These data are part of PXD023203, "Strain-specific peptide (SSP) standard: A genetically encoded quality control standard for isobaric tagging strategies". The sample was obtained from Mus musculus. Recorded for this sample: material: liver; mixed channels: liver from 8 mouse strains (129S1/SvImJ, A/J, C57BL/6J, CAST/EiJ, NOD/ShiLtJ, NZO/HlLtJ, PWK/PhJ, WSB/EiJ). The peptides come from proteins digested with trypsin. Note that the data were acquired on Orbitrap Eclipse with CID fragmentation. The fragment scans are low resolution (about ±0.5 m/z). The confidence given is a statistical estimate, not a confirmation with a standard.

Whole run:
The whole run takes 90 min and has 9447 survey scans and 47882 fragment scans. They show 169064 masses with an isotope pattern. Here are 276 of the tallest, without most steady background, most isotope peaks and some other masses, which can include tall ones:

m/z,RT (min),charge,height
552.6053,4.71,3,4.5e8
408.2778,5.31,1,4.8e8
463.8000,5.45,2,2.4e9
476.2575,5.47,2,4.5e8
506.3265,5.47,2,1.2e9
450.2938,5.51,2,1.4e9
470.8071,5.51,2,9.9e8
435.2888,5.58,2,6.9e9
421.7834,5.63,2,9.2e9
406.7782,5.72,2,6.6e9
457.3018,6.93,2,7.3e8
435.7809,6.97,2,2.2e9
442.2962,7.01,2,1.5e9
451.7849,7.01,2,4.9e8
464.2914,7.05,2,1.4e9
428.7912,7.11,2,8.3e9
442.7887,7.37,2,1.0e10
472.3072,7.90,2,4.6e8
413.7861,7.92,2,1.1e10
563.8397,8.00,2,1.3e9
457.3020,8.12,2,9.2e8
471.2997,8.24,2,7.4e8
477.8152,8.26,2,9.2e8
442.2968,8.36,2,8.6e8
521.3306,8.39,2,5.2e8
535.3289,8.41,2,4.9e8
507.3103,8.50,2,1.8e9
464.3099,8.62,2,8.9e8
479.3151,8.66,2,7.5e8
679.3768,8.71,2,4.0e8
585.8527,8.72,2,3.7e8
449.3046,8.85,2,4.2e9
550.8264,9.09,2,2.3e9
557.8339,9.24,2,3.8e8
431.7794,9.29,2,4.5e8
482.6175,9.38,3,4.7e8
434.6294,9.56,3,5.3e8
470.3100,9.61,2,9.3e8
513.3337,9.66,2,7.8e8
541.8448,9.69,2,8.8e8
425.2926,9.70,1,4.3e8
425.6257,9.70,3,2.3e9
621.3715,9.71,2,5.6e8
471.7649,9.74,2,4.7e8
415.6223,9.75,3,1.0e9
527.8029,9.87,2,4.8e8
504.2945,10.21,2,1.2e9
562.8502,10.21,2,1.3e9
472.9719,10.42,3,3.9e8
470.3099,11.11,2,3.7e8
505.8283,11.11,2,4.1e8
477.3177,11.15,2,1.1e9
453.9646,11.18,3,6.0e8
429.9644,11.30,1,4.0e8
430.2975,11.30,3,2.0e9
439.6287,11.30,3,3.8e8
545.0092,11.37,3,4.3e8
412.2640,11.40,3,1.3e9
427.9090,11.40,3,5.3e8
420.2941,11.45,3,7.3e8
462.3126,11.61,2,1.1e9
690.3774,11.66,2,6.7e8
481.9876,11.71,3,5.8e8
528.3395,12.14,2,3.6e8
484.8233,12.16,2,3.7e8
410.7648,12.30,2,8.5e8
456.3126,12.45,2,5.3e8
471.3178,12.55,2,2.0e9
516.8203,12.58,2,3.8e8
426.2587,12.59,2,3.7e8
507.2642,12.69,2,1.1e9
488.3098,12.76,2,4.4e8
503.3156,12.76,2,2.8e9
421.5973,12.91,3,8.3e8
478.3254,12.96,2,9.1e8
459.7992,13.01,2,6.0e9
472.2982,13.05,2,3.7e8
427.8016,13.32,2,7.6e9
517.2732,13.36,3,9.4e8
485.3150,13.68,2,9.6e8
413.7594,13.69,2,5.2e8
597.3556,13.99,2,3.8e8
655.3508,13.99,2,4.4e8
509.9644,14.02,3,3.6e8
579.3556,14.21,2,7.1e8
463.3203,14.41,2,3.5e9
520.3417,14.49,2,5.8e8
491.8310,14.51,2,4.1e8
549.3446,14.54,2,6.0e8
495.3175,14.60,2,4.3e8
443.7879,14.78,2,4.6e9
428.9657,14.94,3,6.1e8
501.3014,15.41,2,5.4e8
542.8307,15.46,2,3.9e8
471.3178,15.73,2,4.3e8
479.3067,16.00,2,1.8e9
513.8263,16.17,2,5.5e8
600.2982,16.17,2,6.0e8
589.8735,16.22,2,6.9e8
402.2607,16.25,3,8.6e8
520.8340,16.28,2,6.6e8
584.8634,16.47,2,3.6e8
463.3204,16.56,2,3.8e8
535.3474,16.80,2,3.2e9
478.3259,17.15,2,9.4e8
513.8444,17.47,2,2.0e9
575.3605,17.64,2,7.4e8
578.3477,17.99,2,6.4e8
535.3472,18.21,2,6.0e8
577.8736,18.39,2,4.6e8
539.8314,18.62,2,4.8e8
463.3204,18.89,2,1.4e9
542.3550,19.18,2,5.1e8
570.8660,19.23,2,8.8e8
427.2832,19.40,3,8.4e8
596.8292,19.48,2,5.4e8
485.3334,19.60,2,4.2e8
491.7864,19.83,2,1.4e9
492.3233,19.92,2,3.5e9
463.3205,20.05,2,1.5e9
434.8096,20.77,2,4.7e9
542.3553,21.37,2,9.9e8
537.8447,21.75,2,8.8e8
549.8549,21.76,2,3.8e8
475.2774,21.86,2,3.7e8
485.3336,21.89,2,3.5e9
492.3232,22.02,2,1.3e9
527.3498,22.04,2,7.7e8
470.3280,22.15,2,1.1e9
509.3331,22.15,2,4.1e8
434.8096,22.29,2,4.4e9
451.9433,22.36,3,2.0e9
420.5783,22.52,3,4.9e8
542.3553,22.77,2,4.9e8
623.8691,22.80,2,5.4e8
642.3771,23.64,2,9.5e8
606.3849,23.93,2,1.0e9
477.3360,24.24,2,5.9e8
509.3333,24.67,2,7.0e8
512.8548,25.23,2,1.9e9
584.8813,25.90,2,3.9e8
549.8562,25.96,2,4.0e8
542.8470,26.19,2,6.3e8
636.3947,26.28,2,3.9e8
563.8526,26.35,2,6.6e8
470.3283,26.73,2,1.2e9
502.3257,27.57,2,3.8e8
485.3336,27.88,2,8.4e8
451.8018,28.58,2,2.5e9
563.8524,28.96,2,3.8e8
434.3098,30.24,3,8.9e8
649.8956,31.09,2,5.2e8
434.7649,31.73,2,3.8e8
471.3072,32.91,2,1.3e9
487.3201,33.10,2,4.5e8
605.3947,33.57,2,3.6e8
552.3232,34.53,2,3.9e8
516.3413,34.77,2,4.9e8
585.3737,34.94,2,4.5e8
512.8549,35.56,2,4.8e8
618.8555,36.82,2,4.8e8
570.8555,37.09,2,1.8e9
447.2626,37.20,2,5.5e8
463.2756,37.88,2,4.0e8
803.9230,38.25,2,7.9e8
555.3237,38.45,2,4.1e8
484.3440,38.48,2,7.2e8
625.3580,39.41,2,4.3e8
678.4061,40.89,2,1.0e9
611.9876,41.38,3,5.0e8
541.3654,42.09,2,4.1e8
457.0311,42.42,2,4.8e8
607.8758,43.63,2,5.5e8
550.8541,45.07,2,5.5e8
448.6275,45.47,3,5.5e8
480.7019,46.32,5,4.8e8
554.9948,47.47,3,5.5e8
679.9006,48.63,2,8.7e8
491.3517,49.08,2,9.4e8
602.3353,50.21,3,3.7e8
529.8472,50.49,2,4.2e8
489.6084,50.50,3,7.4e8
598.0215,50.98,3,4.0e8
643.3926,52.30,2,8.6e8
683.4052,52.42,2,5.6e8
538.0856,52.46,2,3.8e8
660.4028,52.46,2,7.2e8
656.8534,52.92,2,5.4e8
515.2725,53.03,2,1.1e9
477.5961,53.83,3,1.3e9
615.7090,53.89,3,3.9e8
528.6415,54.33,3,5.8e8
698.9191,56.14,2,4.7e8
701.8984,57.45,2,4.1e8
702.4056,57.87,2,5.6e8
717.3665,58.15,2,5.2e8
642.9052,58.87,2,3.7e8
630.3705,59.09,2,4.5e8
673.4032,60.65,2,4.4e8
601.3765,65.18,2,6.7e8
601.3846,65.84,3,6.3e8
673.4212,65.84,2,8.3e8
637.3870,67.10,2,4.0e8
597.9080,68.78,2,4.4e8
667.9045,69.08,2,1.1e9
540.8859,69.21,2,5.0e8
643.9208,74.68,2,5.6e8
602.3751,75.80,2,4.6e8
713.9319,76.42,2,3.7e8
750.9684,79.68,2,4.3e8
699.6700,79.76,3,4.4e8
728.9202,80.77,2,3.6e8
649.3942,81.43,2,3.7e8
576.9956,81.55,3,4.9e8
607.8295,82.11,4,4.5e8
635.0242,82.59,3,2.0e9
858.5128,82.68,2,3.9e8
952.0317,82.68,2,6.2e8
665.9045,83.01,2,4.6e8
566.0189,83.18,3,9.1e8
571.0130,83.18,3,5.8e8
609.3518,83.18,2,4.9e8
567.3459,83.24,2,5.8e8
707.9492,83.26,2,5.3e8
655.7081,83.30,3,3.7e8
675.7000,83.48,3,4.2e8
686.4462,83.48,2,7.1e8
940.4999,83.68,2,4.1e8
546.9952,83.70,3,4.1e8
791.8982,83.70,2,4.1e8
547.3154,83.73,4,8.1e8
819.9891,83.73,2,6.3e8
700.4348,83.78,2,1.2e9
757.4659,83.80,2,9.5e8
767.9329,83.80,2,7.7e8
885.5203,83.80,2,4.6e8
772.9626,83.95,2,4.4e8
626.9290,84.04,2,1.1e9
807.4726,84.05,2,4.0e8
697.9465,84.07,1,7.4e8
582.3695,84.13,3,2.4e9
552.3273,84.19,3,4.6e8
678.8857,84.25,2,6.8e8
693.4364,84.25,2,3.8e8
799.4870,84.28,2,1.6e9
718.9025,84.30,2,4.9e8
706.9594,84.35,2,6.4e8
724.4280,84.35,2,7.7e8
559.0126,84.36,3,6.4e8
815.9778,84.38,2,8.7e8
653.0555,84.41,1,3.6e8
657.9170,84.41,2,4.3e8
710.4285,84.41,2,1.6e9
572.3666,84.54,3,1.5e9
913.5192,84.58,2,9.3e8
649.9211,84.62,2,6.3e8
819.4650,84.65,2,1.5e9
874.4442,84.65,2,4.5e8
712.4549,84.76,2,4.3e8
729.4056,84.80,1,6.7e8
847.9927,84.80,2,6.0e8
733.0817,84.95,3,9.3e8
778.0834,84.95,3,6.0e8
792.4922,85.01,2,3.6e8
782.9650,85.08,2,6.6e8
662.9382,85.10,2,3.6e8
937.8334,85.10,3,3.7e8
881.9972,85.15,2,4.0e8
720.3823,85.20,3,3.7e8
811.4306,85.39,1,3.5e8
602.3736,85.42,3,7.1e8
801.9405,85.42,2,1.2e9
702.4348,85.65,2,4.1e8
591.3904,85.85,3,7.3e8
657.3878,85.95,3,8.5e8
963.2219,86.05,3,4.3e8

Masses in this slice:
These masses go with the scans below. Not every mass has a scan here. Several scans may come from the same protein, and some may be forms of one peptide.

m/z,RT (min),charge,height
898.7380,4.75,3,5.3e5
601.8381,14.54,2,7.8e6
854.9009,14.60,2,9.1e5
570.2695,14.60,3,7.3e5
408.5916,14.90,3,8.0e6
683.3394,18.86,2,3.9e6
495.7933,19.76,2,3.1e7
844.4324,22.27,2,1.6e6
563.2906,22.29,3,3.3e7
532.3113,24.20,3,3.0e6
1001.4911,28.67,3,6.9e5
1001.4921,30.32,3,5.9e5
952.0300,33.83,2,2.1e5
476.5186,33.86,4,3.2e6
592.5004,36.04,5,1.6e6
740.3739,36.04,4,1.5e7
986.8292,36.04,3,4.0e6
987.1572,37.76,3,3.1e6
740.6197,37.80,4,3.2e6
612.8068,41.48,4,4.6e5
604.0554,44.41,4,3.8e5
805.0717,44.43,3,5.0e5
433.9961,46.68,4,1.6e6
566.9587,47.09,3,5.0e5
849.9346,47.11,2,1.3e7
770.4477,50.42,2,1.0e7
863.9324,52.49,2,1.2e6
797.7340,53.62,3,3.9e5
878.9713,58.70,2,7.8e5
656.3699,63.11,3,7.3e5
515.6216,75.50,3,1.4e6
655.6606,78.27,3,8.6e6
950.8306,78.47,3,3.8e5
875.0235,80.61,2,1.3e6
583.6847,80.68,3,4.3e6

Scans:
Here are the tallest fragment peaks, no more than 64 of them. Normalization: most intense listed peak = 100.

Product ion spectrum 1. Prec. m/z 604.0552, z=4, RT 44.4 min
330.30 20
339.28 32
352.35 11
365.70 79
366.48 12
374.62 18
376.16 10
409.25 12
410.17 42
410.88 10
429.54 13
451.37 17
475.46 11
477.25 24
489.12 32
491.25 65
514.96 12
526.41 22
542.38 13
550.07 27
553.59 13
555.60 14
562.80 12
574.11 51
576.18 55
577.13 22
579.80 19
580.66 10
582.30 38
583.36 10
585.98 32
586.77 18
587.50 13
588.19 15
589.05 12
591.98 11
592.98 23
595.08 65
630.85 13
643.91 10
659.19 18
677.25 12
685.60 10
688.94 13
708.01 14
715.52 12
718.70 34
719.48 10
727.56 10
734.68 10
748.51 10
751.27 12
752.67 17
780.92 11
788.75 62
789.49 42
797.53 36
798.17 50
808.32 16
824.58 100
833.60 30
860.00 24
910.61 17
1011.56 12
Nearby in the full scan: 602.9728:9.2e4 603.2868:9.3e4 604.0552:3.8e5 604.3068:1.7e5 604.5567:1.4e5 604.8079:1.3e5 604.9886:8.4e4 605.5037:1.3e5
Ranked matches:
1) [TMTpro]-TAVTAAGTPC[Carbamidomethyl]QGWAAQEPHR	0.90
From: Plasminogen (Plg, P20918)
Fragment assignments: y3 (409.25); b2 (477.25); b3 (576.18); b3 iso1 (577.13); y12 2+ (718.70); b5 (748.51); y14 2+ (798.17); y7 (808.32); y15 2+ (833.60)

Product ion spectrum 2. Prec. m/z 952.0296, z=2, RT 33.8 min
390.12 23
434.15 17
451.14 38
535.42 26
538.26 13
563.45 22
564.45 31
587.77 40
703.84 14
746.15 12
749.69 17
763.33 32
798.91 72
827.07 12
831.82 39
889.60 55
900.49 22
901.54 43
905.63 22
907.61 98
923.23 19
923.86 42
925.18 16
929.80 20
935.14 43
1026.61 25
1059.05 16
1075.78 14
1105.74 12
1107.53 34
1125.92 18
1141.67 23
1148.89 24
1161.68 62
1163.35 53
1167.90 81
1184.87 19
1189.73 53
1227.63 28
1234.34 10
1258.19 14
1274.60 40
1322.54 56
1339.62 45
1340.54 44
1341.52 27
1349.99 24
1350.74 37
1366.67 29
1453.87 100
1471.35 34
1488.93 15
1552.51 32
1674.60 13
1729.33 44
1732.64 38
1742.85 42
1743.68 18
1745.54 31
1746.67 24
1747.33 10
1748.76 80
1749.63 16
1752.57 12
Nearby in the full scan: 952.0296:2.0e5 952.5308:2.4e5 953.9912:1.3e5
Ranked matches:
1) [TMTpro]-EEISNNNPHLK[TMTpro]	0.99
From: GrpE protein homolog 1, mitochondrial (Grpel1, Q99LP6)
Fragment assignments: b1 (434.15); y1 (451.14); b2 (563.45); y2 (564.45); b4 (763.33); y6 (1026.61); y8 (1227.63); b9 (1339.62)

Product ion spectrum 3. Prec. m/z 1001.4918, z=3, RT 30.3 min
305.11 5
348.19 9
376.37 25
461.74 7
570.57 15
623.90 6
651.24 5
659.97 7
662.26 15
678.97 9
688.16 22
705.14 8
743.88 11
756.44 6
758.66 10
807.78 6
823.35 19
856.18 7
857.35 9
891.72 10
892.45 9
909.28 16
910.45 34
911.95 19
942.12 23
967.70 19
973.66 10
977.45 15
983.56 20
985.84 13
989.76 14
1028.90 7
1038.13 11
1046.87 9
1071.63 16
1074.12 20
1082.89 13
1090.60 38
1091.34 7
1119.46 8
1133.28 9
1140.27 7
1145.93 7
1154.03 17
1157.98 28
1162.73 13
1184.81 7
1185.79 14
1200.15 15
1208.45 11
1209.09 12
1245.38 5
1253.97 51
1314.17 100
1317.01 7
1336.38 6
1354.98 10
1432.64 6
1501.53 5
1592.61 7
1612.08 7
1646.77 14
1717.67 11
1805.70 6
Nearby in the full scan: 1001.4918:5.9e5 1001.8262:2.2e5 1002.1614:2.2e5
Ranked matches:
1) [TMTpro]-APNTPASGANGDGSM[Oxidation]SQTQSGS[Formyl]TVK[TMTpro]	0.50
2) [TMTpro]-APNTPASGANGDGSM[Oxidation]SQTQSGST[Formyl]VK[TMTpro]	0.40
From: Protease 1 (P15636, Achromobacter lyticus), a common contaminant
Fragment assignments for the first candidate: a1 (348.19); b1 (376.37); y8 2+ (570.57); y3 (651.24); b4 (688.16); y5 or y13 2+ (823.35); y6-H2O (892.45); y15 2+ (909.28); y6 (910.45); b19-H2O 2+ (1038.13); b19 2+ (1046.87); b9 (1071.63); y19 2+ (1074.12); b20 2+ (1090.60); b21 2+ (1119.46); y21 2+ (1157.98); b10 (1185.79); y22 2+ (1208.45); y24 2+ (1314.17)

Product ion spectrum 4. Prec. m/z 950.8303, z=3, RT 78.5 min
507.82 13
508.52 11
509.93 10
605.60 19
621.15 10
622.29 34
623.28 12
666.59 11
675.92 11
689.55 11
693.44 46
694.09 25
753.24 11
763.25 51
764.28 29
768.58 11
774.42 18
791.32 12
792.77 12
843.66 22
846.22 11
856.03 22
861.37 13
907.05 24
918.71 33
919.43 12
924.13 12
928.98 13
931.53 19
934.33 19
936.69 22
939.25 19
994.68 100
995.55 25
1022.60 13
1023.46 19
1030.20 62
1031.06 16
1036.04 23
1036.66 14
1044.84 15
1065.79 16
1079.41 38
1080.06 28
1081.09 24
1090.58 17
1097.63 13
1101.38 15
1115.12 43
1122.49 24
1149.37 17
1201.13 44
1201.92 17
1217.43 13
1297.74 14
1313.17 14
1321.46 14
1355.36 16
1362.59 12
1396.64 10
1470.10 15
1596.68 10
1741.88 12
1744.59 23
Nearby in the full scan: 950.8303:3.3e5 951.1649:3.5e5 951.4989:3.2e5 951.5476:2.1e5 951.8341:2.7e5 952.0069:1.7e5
Ranked matches:
1) [TMTpro]-TAGTQPYVGTDTTENFAVANGK[TMTpro]	0.90
From: Ubiquitin carboxyl-terminal hydrolase 10 (Usp10, P52479)
Fragment assignments: y3 (622.29); y3 iso1 (623.28); y4 (693.44); b5 (763.25); b5 iso1 (764.28); y5-H2O (774.42); y14-H2O 2+ (856.03); b16 2+ (994.68); b7 (1023.46); b17 2+ (1030.20); b18 2+ (1079.41); b19 2+ (1115.12); b8 (1122.49)

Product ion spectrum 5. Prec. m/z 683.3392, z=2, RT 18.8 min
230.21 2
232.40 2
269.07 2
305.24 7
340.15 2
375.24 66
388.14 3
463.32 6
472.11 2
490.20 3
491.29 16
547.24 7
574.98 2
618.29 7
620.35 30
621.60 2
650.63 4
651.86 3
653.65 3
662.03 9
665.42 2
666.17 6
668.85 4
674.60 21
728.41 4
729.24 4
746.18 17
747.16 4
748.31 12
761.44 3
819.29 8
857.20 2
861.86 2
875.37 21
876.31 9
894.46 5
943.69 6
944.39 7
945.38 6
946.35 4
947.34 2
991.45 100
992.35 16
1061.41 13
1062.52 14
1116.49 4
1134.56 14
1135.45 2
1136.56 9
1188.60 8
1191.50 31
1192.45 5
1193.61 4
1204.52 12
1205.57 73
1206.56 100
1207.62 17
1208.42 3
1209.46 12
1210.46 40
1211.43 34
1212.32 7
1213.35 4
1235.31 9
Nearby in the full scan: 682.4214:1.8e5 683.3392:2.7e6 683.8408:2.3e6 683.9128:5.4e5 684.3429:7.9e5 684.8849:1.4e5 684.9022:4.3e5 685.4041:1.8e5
Ranked matches:
1) [TMTpro]-WEQAGDAER	0.99
From: a variant or close relative of H-2 class I histocompatibility antigen, Q10 alpha chain (H2-Q10, P01898)
Fragment assignments: y3 (375.24); a1 (463.32); y4-H2O (472.11); y4 (490.20); b1 (491.29); y5 (547.24); y6 (618.29); b2 (620.35); prec-H2O 2+ (674.60); y7-NH3 (729.24); y7 (746.18); y7 iso1 (747.16); b3 (748.31); b4 (819.29); y8 (875.37); y8 iso1 (876.31); b6 (991.45); b6 iso1 (992.35); b7 (1062.52); b8 (1191.50); b8 iso1 (1192.45)

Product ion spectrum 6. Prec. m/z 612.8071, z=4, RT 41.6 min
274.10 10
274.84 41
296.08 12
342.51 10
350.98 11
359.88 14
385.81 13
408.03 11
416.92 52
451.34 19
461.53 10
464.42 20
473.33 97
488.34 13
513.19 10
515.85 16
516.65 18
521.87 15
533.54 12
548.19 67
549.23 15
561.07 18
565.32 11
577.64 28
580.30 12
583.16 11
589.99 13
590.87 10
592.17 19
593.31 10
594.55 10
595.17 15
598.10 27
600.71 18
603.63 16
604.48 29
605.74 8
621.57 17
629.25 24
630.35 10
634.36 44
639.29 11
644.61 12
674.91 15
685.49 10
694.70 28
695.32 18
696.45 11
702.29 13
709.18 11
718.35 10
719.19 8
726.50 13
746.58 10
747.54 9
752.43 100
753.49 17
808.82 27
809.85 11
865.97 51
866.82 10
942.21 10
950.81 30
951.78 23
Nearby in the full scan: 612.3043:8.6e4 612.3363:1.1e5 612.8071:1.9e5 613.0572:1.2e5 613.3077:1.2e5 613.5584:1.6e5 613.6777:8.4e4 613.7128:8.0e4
Ranked matches:
1) [TMTpro]-NNGQNLDEDLGHC[Carbamidomethyl]EPK[TMTpro]	0.99
From: GrpE protein homolog 1, mitochondrial (Grpel1, Q99LP6)
Fragment assignments: y2 2+ (274.84); b5 2+ (416.92); y1 (451.34); y2 (548.19); y2 iso1 (549.23); b4 (718.35); y10 2+ (752.43); y11 2+ (808.82); y12 2+ (865.97)

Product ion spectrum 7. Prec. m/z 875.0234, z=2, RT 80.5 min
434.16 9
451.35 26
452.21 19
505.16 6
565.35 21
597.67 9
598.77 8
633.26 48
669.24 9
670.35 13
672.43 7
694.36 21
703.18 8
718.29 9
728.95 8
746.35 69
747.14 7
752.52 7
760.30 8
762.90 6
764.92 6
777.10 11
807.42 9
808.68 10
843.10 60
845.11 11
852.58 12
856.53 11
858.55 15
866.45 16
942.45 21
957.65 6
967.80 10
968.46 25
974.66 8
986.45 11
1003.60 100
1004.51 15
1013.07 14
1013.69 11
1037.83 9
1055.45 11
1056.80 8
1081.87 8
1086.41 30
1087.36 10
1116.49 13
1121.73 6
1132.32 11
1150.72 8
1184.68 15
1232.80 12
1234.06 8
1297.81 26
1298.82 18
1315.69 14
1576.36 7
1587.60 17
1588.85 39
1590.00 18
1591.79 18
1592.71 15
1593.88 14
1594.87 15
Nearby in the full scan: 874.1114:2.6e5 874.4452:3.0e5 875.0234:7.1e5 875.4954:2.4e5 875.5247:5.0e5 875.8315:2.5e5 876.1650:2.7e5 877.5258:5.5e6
Ranked matches:
1) [TMTpro]-EAQLPVIENK[TMTpro]	0.99
From: Plasminogen (Plg, P20918)
Fragment assignments: b1 (434.16); y1 (451.35); b2 (505.16); y2 (565.35); b3 (633.26); y3 (694.36); a4 (718.29); b4 (746.35); y4 (807.42); b6 (942.45); y6-NH3 (986.45); y6 (1003.60); y6 iso1 (1004.51); b7 (1055.45); y7 (1116.49); b8 (1184.68); y9-H2O (1297.81); y9 (1315.69)

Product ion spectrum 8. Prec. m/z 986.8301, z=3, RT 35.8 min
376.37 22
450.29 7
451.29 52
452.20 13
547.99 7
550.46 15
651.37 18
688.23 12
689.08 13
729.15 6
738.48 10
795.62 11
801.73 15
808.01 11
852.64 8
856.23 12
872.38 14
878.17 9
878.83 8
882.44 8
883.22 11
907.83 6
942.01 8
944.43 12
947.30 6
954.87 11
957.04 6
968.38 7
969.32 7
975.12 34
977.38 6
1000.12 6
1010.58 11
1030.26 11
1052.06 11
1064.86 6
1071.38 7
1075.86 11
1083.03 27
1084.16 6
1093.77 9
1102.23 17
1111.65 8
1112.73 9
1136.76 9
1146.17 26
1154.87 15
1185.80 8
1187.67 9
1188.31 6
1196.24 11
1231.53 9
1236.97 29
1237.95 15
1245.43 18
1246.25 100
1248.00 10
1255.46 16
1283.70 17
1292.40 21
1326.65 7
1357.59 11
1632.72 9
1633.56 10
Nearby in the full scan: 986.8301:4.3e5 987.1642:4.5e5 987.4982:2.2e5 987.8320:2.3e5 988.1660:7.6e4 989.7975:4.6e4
Ranked matches:
1) [TMTpro]-APNTPASGANGDGSMSQTQSGSTVK[TMTpro]	0.99
From: Protease 1 (P15636, Achromobacter lyticus), a common contaminant
Fragment assignments: b1 (376.37); y1 (451.29); y1 iso1 (452.20); y2 (550.46); y3 (651.37); b4 (688.23); y4 (738.48); y5 (795.62); y13 2+ (801.73); b15-H2O 2+ (808.01); y6 (882.44); y16 2+ (944.43); b18 2+ (975.12); y7 (1010.58); y19 2+ (1052.06); b9 (1071.38); b21-H2O 2+ (1102.23); y8 (1111.65); b22 2+ (1154.87); b23-H2O 2+ (1196.24); y24 2+ (1292.40); y10 (1326.65); b12 (1357.59); b15 (1632.72); b15 iso1 (1633.56)

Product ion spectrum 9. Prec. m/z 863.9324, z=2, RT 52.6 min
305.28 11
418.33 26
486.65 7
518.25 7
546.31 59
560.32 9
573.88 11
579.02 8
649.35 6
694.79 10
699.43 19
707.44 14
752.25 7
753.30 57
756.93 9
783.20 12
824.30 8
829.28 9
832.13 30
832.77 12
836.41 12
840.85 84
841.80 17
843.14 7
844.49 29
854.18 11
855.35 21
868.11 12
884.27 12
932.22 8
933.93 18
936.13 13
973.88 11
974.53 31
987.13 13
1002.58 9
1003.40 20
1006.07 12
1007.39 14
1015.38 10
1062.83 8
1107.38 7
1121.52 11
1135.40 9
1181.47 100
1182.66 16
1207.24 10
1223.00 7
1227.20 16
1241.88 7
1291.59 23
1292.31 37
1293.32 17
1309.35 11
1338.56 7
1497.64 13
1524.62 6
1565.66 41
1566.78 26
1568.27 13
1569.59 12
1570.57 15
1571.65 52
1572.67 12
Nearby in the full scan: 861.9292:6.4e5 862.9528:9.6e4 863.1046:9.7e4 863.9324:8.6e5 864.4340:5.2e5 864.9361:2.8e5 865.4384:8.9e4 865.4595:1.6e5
Ranked matches:
1) [TMTpro]-LQPTDDFTQS[Formyl]SR	0.35
2) [TMTpro]-LQPTDDFTQSS[Formyl]R	0.35
3) [TMTpro]-LQPTDDFT[Formyl]QSSR	0.10
From: Phenazine biosynthesis-like domain-containing protein 2 (Pbld2, Q9CXN7)
Fragment assignments for the first candidate: b1 (418.33); a2 (518.25); b2 (546.31); y6 (753.30); b6 (974.53); b7 (1121.52); y10 (1181.47); y10 iso1 (1182.66); y11-H2O (1291.59); a11 (1524.62)

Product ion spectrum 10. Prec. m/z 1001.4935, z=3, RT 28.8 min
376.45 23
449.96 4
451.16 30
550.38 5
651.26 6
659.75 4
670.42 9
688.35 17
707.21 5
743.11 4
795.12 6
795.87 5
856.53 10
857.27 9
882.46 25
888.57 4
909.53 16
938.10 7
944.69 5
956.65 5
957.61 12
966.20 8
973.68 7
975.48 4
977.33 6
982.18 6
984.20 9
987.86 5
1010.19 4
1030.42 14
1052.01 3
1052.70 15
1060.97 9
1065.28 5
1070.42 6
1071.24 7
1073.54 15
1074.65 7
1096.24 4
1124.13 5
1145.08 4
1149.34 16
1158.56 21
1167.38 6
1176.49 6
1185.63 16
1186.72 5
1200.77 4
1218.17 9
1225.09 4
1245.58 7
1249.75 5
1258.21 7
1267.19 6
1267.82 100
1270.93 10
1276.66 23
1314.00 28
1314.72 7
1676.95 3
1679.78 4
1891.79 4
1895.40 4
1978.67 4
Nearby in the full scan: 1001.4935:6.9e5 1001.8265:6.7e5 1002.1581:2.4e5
Ranked matches:
1) [TMTpro]-APNTPASGANGDGS[Formyl]M[Oxidation]SQTQSGSTVK[TMTpro]	0.40
2) [TMTpro]-APNTPASGANGDGSM[Oxidation]S[Formyl]QTQSGSTVK[TMTpro]	0.30
3) [TMTpro]-APNTPASGANGDGSM[Oxidation]SQT[Formyl]QSGSTVK[TMTpro]	0.15
From: Protease 1 (P15636, Achromobacter lyticus), a common contaminant
Fragment assignments for the first candidate: b1 (376.45); y1 (451.16); y2 (550.38); y3 (651.26); b4-H2O or b12-H2O 2+ (670.42); b4 (688.35); y12 2+ (795.12); b6 (856.53); y6 (882.46); y15 2+ (909.53); y16-H2O 2+ (957.61); y18 2+ (1030.42); b19-H2O 2+ (1052.01); b19 2+ (1060.97); b21-H2O 2+ (1124.13); y21-H2O 2+ or y21-NH3 2+ (1149.34); b22 2+ (1176.49); b10 (1185.63); b10 iso1 (1186.72); b23-H2O 2+ (1218.17); b24-H2O 2+ (1267.82); b24 2+ (1276.66); y24 2+ (1314.00); b17 (1891.79)

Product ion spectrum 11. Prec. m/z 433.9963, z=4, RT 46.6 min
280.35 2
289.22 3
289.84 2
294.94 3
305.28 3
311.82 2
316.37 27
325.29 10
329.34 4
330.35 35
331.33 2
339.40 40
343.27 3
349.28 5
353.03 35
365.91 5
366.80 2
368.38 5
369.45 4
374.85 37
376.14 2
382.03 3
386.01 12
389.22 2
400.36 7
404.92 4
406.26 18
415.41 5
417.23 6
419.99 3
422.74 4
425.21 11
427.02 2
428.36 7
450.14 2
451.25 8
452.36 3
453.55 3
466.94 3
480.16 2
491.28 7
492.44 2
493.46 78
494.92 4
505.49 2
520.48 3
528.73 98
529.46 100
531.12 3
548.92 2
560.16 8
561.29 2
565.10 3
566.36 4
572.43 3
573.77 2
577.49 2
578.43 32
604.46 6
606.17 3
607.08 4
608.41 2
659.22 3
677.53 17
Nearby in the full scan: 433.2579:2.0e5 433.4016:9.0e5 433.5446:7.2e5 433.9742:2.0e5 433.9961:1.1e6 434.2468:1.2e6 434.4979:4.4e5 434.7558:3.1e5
Ranked matches:
1) [TMTpro]-ADSVAWNPHK[TMTpro]	0.99
From: Cysteine sulfinic acid decarboxylase (Csad, Q9DBE0) (or a close relative)
Fragment assignments: y6 3+ (353.03); b5 2+ (374.85); y7 3+ (386.01); b2 (491.28); b2 iso1 (492.44); y5 2+ (493.46); y6 2+ (528.73); b3 or y7 2+ (578.43); b4 (677.53)

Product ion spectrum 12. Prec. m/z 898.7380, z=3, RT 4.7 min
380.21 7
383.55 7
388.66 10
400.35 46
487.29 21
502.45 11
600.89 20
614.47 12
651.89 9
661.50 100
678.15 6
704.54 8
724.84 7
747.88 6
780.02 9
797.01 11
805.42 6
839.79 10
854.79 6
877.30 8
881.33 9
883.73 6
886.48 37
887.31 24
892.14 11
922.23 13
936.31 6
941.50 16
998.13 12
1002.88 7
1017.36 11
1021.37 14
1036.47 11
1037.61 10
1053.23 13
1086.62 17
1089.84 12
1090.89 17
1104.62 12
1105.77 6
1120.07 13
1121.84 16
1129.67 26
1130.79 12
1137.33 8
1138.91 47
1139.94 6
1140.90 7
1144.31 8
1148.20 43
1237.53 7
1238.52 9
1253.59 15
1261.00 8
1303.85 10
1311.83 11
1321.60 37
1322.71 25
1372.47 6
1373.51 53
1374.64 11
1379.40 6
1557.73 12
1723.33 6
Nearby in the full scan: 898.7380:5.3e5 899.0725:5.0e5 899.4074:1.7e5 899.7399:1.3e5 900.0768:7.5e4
Ranked matches:
1) [TMTpro]-SSSSGSGSGSGSGSPSTGSSGSSSSPGAR	0.99
From: Aspartyl/asparaginyl beta-hydroxylase (Asph, Q8BSY0)
Fragment assignments: y4 (400.35); y5 (487.29); y15 2+ or y7 (661.50); y21 2+ (877.30); b8 (941.50); b22 2+ (1017.36); y25 2+ (1021.37); y12 (1036.47); b24 2+ (1104.62); b25-H2O 2+ (1138.91); b25 2+ (1148.20); y15 (1321.60); y15 iso1 (1322.71); b14 (1373.51); b14 iso1 (1374.64); b16 (1557.73)

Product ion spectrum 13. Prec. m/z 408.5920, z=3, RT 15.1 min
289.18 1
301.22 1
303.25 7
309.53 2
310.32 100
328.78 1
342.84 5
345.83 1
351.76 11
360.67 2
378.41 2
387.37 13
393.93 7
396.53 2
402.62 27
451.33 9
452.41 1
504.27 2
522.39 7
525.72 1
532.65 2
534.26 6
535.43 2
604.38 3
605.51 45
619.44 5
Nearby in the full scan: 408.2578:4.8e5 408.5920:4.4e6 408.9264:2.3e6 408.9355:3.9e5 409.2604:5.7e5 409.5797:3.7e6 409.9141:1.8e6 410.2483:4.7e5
Ranked matches:
1) [TMTpro]-TGAAPAK[TMTpro]	0.40
2) [TMTpro]-GAATPAK[TMTpro]	0.15
3) [TMTpro]-ASAAPAK[TMTpro]	0.15
4) [TMTpro]-AASAPAK[TMTpro]	0.05
Fragment assignments for the first candidate: b4 2+ (303.25); y3 2+ (310.32); b5-H2O 2+ (342.84); b5 2+ (351.76); b6 2+ (387.37); prec-H2O 3+ (402.62); y1 (451.33); y1 iso1 (452.41); y2 (522.39); b3 (534.26); b3 iso1 (535.43); b4 (605.51); y3 (619.44)

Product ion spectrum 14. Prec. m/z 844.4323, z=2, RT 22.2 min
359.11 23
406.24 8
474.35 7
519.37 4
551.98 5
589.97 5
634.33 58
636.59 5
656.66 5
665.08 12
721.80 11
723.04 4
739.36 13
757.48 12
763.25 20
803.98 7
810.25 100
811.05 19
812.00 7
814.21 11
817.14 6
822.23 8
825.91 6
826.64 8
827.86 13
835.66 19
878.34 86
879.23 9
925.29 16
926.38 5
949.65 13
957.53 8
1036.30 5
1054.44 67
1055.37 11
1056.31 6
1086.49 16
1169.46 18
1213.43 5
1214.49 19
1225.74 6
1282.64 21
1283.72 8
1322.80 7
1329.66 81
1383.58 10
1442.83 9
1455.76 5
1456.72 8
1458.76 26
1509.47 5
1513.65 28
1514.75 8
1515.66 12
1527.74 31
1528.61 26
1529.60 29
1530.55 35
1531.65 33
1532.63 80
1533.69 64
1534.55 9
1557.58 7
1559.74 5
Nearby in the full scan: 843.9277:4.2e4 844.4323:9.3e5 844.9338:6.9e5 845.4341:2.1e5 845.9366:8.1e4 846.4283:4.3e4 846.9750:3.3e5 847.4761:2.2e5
Ranked matches:
1) [TMTpro]-TLDEDAHQDIAR	0.99
From: Phenazine biosynthesis-like domain-containing protein 2 (Pbld2, Q9CXN7)
Fragment assignments: y3 (359.11); b1 (406.24); y4 (474.35); b2 (519.37); b3 (634.33); b10 2+ (721.80); y6 (739.36); b11 2+ (757.48); b4 (763.25); y7 (810.25); prec-H2O 2+ (835.66); b5 (878.34); b5 iso1 (879.23); y8 (925.29); y8 iso1 (926.38); y9-H2O (1036.30); y9 (1054.44); y9 iso1 (1055.37); b7 (1086.49); y10 (1169.46); b8 (1214.49); y11 (1282.64); y11 iso1 (1283.72); b9 (1329.66); b11 (1513.65); b11 iso1 (1514.75)

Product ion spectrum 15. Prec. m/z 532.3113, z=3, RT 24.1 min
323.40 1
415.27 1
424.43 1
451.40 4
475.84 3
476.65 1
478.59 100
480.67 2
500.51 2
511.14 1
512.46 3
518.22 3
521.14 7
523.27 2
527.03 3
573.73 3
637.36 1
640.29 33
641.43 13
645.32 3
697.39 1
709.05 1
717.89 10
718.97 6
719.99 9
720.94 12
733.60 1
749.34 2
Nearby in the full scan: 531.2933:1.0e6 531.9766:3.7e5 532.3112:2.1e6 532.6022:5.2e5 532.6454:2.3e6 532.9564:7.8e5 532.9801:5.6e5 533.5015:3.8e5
Ranked matches: unassigned

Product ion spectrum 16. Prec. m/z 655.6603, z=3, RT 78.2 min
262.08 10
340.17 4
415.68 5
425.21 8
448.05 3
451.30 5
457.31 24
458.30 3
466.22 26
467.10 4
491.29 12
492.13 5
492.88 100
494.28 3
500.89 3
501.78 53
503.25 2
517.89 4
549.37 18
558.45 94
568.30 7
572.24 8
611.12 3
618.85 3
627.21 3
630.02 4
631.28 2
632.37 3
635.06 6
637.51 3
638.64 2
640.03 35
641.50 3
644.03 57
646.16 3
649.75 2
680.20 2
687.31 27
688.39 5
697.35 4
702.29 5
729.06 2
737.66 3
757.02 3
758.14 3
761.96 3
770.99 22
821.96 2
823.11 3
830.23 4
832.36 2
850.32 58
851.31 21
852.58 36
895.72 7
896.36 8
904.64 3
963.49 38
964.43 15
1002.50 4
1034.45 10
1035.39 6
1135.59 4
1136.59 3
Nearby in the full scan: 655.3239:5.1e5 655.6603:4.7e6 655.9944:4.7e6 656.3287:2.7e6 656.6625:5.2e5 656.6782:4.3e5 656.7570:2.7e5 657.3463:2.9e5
Ranked matches:
1) [TMTpro]-GEPGGQTALYDFYSR	0.99
From: Phenazine biosynthesis-like domain-containing protein 2 (Pbld2, Q9CXN7)
Fragment assignments: y2 (262.08); y3 (425.21); b7-H2O 2+ (457.31); b7 2+ (466.22); b2 (491.29); b2 iso1 (492.13); b8-H2O 2+ (492.88); b8 2+ (501.78); y8 2+ (517.89); b9-H2O 2+ (549.37); b9 2+ (558.45); y9 2+ (568.30); y4 (572.24); y10 2+ (632.37); b10 2+ (640.03); y5 (687.31); b11 2+ (697.35); b5 (702.29); b12 2+ (770.99); y6-H2O (832.36); y6 (850.32); y6 iso1 (851.31); b13 2+ (852.58); b14 2+ (896.36); y7 (963.49); y7 iso1 (964.43); b8 (1002.50); y8 (1034.45); y8 iso1 (1035.39); y9 (1135.59); y9 iso1 (1136.59)

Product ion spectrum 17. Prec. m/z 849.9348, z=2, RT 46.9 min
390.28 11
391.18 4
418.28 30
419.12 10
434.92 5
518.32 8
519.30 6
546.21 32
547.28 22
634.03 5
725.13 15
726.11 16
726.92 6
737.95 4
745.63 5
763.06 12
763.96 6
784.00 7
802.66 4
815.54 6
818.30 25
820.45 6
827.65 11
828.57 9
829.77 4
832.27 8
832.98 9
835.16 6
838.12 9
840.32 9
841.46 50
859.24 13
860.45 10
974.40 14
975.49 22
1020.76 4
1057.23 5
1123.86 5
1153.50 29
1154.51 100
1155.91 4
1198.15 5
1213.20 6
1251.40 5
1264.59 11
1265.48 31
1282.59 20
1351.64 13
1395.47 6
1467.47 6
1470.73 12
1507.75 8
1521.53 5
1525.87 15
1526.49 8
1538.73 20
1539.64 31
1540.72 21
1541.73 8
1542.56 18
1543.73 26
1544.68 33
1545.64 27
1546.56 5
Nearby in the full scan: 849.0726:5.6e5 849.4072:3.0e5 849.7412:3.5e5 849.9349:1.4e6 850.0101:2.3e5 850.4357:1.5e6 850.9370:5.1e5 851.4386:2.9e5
Ranked matches:
1) [TMTpro]-LQPTDDFTQSSR	0.90
From: Phenazine biosynthesis-like domain-containing protein 2 (Pbld2, Q9CXN7)
Fragment assignments: a1 (390.28); b1 (418.28); b1 iso1 (419.12); a2 (518.32); b2 (546.21); y6 (725.13); y7 (840.32); b5 (859.24); b6 (974.40); y10 (1153.50); b11-NH3 (1507.75)

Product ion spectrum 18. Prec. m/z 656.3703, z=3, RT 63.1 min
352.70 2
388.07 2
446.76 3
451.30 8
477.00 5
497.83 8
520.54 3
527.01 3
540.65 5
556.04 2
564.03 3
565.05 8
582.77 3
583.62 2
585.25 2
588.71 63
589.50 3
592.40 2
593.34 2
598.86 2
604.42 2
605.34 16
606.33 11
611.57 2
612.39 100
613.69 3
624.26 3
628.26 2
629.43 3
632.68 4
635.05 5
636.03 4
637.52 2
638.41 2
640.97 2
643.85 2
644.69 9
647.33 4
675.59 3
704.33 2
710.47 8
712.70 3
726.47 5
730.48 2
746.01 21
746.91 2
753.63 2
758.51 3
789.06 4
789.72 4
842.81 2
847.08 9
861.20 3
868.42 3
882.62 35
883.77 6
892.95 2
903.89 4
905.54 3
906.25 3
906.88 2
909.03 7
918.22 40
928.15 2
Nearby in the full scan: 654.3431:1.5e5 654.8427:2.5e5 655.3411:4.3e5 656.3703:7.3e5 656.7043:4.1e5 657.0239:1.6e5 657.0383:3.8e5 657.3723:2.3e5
Ranked matches:
1) [TMTpro]-K[TMTpro]LTEEPLASDAAN	0.99
From: Tetratricopeptide repeat protein 39C (Ttc39c, Q8VE09)
Fragment assignments: b5 2+ (605.34); b8 2+ (746.01); y8 (758.51); b10 2+ (847.08); b11 2+ (882.62); b12 2+ (918.22)

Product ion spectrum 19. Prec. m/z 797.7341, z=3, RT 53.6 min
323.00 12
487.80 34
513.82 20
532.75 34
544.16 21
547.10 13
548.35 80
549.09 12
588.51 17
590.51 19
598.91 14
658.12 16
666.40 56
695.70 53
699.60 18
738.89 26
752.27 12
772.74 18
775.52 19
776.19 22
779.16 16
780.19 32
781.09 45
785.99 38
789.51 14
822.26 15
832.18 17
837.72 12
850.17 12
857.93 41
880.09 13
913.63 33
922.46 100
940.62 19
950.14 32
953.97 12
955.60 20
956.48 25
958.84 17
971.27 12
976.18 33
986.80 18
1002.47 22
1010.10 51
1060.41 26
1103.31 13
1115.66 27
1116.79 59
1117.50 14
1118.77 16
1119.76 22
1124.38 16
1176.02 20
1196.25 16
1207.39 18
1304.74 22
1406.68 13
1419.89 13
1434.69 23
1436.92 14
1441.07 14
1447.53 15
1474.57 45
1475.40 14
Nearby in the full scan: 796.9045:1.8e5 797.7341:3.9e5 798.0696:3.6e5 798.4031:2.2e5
Ranked matches:
1) [TMTpro]-NNGQNLDEDLGHCEPK[TMTpro]	0.99
From: GrpE protein homolog 1, mitochondrial (Grpel1, Q99LP6)
Fragment assignments: y6 2+ (487.80); y7 2+ (544.16); y2 (548.35); y9 2+ (666.40); y4 or y11 2+ (780.19); b5 (832.18); y12 2+ (837.72); b13 2+ (857.93); b14 2+ (922.46); y6-H2O (956.48); b15 2+ (971.27); y15 2+ (986.80); b7 (1060.41); b11 (1474.57); b11 iso1 (1475.40)

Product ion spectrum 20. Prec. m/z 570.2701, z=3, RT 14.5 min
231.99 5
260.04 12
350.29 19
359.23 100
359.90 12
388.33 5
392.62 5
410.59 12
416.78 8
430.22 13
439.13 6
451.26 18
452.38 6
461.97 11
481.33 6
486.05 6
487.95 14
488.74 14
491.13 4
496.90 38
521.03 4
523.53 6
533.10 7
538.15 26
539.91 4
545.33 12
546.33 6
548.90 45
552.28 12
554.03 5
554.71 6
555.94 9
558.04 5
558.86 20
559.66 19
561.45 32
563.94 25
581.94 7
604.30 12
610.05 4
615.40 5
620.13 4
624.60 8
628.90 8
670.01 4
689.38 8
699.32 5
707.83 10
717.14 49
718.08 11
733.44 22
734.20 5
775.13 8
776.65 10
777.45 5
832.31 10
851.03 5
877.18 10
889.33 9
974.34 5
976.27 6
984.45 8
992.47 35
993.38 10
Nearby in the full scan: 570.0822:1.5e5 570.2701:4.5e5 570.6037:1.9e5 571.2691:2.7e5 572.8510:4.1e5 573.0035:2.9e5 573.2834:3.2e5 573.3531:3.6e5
Ranked matches:
1) [TMTpro]-EGIESGDPGTDDGR	0.99
From: Aspartyl/asparaginyl beta-hydroxylase (Asph, Q8BSY0)
Fragment assignments: y7-H2O 2+ (350.29); y7 2+ (359.23); y8 2+ (416.78); y4 (461.97); b2 (491.13); b7 2+ (496.90); b8 2+ or y5-H2O (545.33); b3 (604.30); y6 (620.13); y7 (717.14); y7 iso1 (718.08); b4 (733.44); y8 (832.31); y9 (889.33); y10 (976.27); b7 (992.47); b7 iso1 (993.38)

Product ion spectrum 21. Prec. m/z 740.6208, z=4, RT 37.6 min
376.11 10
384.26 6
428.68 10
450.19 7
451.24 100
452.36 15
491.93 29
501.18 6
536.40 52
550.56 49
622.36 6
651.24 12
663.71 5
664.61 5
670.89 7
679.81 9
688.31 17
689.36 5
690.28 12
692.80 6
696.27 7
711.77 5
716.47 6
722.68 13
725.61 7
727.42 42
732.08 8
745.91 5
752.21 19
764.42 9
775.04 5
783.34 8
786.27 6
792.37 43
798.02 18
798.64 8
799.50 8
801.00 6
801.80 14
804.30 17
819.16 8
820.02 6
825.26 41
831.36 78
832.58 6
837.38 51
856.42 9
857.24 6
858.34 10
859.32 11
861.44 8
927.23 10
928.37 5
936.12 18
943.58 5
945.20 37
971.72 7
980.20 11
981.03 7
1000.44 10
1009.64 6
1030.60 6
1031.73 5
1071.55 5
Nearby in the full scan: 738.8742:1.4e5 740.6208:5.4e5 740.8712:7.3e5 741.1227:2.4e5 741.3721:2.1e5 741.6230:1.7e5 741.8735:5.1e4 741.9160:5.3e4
Against scan 8, this peptide measures about 0.99 Da heavier. The peaks in common include scan 8's b1, b4, b9, y1, y2, y3 and y13 2+.
Ranked matches:
1) [TMTpro]-APNTPASGAN[Deamidated]GDGSMSQTQSGSTVK[TMTpro]	0.90
From: Protease 1 (P15636, Achromobacter lyticus), a common contaminant
Fragment assignments: b1 (376.11); y1 (451.24); y1 iso1 (452.36); b9 2+ (536.40); y2 (550.56); y3 (651.24); b12 2+ (679.81); b4 (688.31); b4 iso1 (689.36); b14 2+ (752.21); y13 2+ (801.80); b6 (856.42); b6 iso1 (857.24); y14 2+ (859.32); y16-H2O 2+ (936.12); b7 (943.58); y16 2+ (945.20); y17 2+ (980.20); b8 (1000.44); b9 (1071.55)

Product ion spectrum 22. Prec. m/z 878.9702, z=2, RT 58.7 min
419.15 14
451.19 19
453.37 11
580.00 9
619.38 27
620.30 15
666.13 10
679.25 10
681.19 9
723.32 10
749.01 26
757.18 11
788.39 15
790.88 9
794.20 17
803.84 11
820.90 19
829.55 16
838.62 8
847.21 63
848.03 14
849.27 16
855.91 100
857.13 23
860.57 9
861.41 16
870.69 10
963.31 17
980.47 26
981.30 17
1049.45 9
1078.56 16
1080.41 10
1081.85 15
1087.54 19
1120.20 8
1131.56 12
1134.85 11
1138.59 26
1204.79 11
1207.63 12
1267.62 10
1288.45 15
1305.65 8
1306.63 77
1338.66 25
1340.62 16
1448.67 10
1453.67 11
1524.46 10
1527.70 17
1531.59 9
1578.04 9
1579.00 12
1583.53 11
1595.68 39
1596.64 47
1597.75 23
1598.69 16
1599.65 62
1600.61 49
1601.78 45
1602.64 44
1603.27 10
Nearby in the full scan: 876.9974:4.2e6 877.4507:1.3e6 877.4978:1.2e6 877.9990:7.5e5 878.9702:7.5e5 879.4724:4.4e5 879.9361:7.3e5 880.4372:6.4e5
Ranked matches:
1) [TMTpro]-NAEGTWS[Formyl]VEK[TMTpro]	0.90
From: Methanethiol oxidase (Selenbp1, P17563)
Fragment assignments: b1 (419.15); y1 (451.19); b3 (619.38); b3 iso1 (620.30); y3 (679.25); y4 (794.20); b6 (963.31); y5 (980.47); y5 iso1 (981.30); b7 (1078.56); y7 (1138.59); y8 (1267.62); b9-H2O (1288.45); b9 (1306.63); y9 (1338.66)

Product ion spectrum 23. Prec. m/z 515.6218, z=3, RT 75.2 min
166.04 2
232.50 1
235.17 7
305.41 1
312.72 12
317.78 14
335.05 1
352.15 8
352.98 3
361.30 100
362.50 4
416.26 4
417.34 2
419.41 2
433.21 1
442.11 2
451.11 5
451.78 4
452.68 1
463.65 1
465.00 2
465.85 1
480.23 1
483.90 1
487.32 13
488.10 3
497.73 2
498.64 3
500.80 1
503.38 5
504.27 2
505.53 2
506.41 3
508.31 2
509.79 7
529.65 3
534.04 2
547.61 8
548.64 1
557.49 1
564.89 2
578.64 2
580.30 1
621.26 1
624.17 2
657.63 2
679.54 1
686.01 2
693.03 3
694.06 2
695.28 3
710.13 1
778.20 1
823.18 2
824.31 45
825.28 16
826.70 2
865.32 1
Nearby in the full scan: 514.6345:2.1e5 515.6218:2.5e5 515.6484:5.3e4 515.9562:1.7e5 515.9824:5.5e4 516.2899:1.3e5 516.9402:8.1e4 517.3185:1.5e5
Ranked matches:
1) [TMTpro]-FSGLDPHALAGR	0.99
From: Cysteine sulfinic acid decarboxylase (Csad, Q9DBE0)
Fragment assignments: y6 2+ (312.72); y7-H2O 2+ (352.15); y7 2+ (361.30); y4 (416.26); y5 (487.32); prec-H2O 3+ (509.79); b7 2+ (529.65); b5 (824.31); b5 iso1 (825.28)

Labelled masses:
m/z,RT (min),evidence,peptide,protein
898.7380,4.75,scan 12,[TMTpro]-SSSSGSGSGSGSGSPSTGSSGSSSSPGAR,Asph
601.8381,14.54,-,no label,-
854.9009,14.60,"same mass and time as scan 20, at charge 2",[TMTpro]-EGIESGDPGTDDGR,Asph
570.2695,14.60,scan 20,[TMTpro]-EGIESGDPGTDDGR,Asph
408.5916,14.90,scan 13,[TMTpro]-TGAAPAK[TMTpro] (only a guess),-
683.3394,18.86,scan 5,[TMTpro]-WEQAGDAER,a variant or close relative of H2-Q10
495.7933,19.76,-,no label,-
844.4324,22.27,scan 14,[TMTpro]-TLDEDAHQDIAR,Pbld2
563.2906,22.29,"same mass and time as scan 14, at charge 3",[TMTpro]-TLDEDAHQDIAR,Pbld2
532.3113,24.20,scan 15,no label,-
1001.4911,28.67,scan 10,[TMTpro]-APNTPASGANGDGS[Formyl]M[Oxidation]SQTQSGSTVK[TMTpro] (site uncertain),"Protease 1 (P15636) of Achromobacter lyticus, a contaminant"
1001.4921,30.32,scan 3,[TMTpro]-APNTPASGANGDGSM[Oxidation]SQTQSGS[Formyl]TVK[TMTpro] (site uncertain),"Protease 1 (P15636) of Achromobacter lyticus, a contaminant"
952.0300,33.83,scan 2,[TMTpro]-EEISNNNPHLK[TMTpro],Grpel1
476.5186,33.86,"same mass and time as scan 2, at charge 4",[TMTpro]-EEISNNNPHLK[TMTpro],Grpel1
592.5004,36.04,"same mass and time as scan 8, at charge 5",[TMTpro]-APNTPASGANGDGSMSQTQSGSTVK[TMTpro],"Protease 1 (P15636) of Achromobacter lyticus, a contaminant"
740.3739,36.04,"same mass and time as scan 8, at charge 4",[TMTpro]-APNTPASGANGDGSMSQTQSGSTVK[TMTpro],"Protease 1 (P15636) of Achromobacter lyticus, a contaminant"
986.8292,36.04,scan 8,[TMTpro]-APNTPASGANGDGSMSQTQSGSTVK[TMTpro],"Protease 1 (P15636) of Achromobacter lyticus, a contaminant"
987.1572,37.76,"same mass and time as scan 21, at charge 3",[TMTpro]-APNTPASGAN[Deamidated]GDGSMSQTQSGSTVK[TMTpro],"Protease 1 (P15636) of Achromobacter lyticus, a contaminant"
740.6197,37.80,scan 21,[TMTpro]-APNTPASGAN[Deamidated]GDGSMSQTQSGSTVK[TMTpro],"Protease 1 (P15636) of Achromobacter lyticus, a contaminant"
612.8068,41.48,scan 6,[TMTpro]-NNGQNLDEDLGHC[Carbamidomethyl]EPK[TMTpro],Grpel1
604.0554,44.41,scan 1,[TMTpro]-TAVTAAGTPC[Carbamidomethyl]QGWAAQEPHR,Plg
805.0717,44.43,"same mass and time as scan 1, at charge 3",[TMTpro]-TAVTAAGTPC[Carbamidomethyl]QGWAAQEPHR,Plg
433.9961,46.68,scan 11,[TMTpro]-ADSVAWNPHK[TMTpro],Csad (or a close relative)
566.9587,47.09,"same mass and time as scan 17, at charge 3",[TMTpro]-LQPTDDFTQSSR,Pbld2
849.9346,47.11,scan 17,[TMTpro]-LQPTDDFTQSSR,Pbld2
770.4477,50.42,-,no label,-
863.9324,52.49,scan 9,[TMTpro]-LQPTDDFTQS[Formyl]SR (site uncertain),Pbld2
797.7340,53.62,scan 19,[TMTpro]-NNGQNLDEDLGHCEPK[TMTpro],Grpel1
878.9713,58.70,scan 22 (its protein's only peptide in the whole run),[TMTpro]-NAEGTWS[Formyl]VEK[TMTpro],Selenbp1 (rests on one peptide)
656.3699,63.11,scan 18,[TMTpro]-K[TMTpro]LTEEPLASDAAN,Ttc39c
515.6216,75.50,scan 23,[TMTpro]-FSGLDPHALAGR,Csad
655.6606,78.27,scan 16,[TMTpro]-GEPGGQTALYDFYSR,Pbld2
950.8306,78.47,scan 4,[TMTpro]-TAGTQPYVGTDTTENFAVANGK[TMTpro],Usp10
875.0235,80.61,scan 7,[TMTpro]-EAQLPVIENK[TMTpro],Plg
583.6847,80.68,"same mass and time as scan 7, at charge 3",[TMTpro]-EAQLPVIENK[TMTpro],Plg

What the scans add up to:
- Scans 1 and 7: 2 peptides of Plasminogen (Plg, P20918). These scans cover residues 493-512 and 720-729 of its 812 residues.
- Scans 2, 6 and 19: 2 peptides of GrpE protein homolog 1, mitochondrial (Grpel1, Q99LP6). These scans cover residues 35-50 and 128-138 of its 217 residues.
- Scans 9, 14, 16 and 17: 3 peptides of Phenazine biosynthesis-like domain-containing protein 2 (Pbld2, Q9CXN7). These scans cover residues 29-40, 53-64 and 202-216 of its 288 residues.
- Scans 11 and 23: 2 peptides of Cysteine sulfinic acid decarboxylase (Csad, Q9DBE0). These scans cover residues 94-105 and 296-305 of its 493 residues. 1 of the peptides could also come from a close relative.
- Scans 12 and 20: 2 peptides of Aspartyl/asparaginyl beta-hydroxylase (Asph, Q8BSY0). These scans cover residues 14-42 and 496-509 of its 741 residues.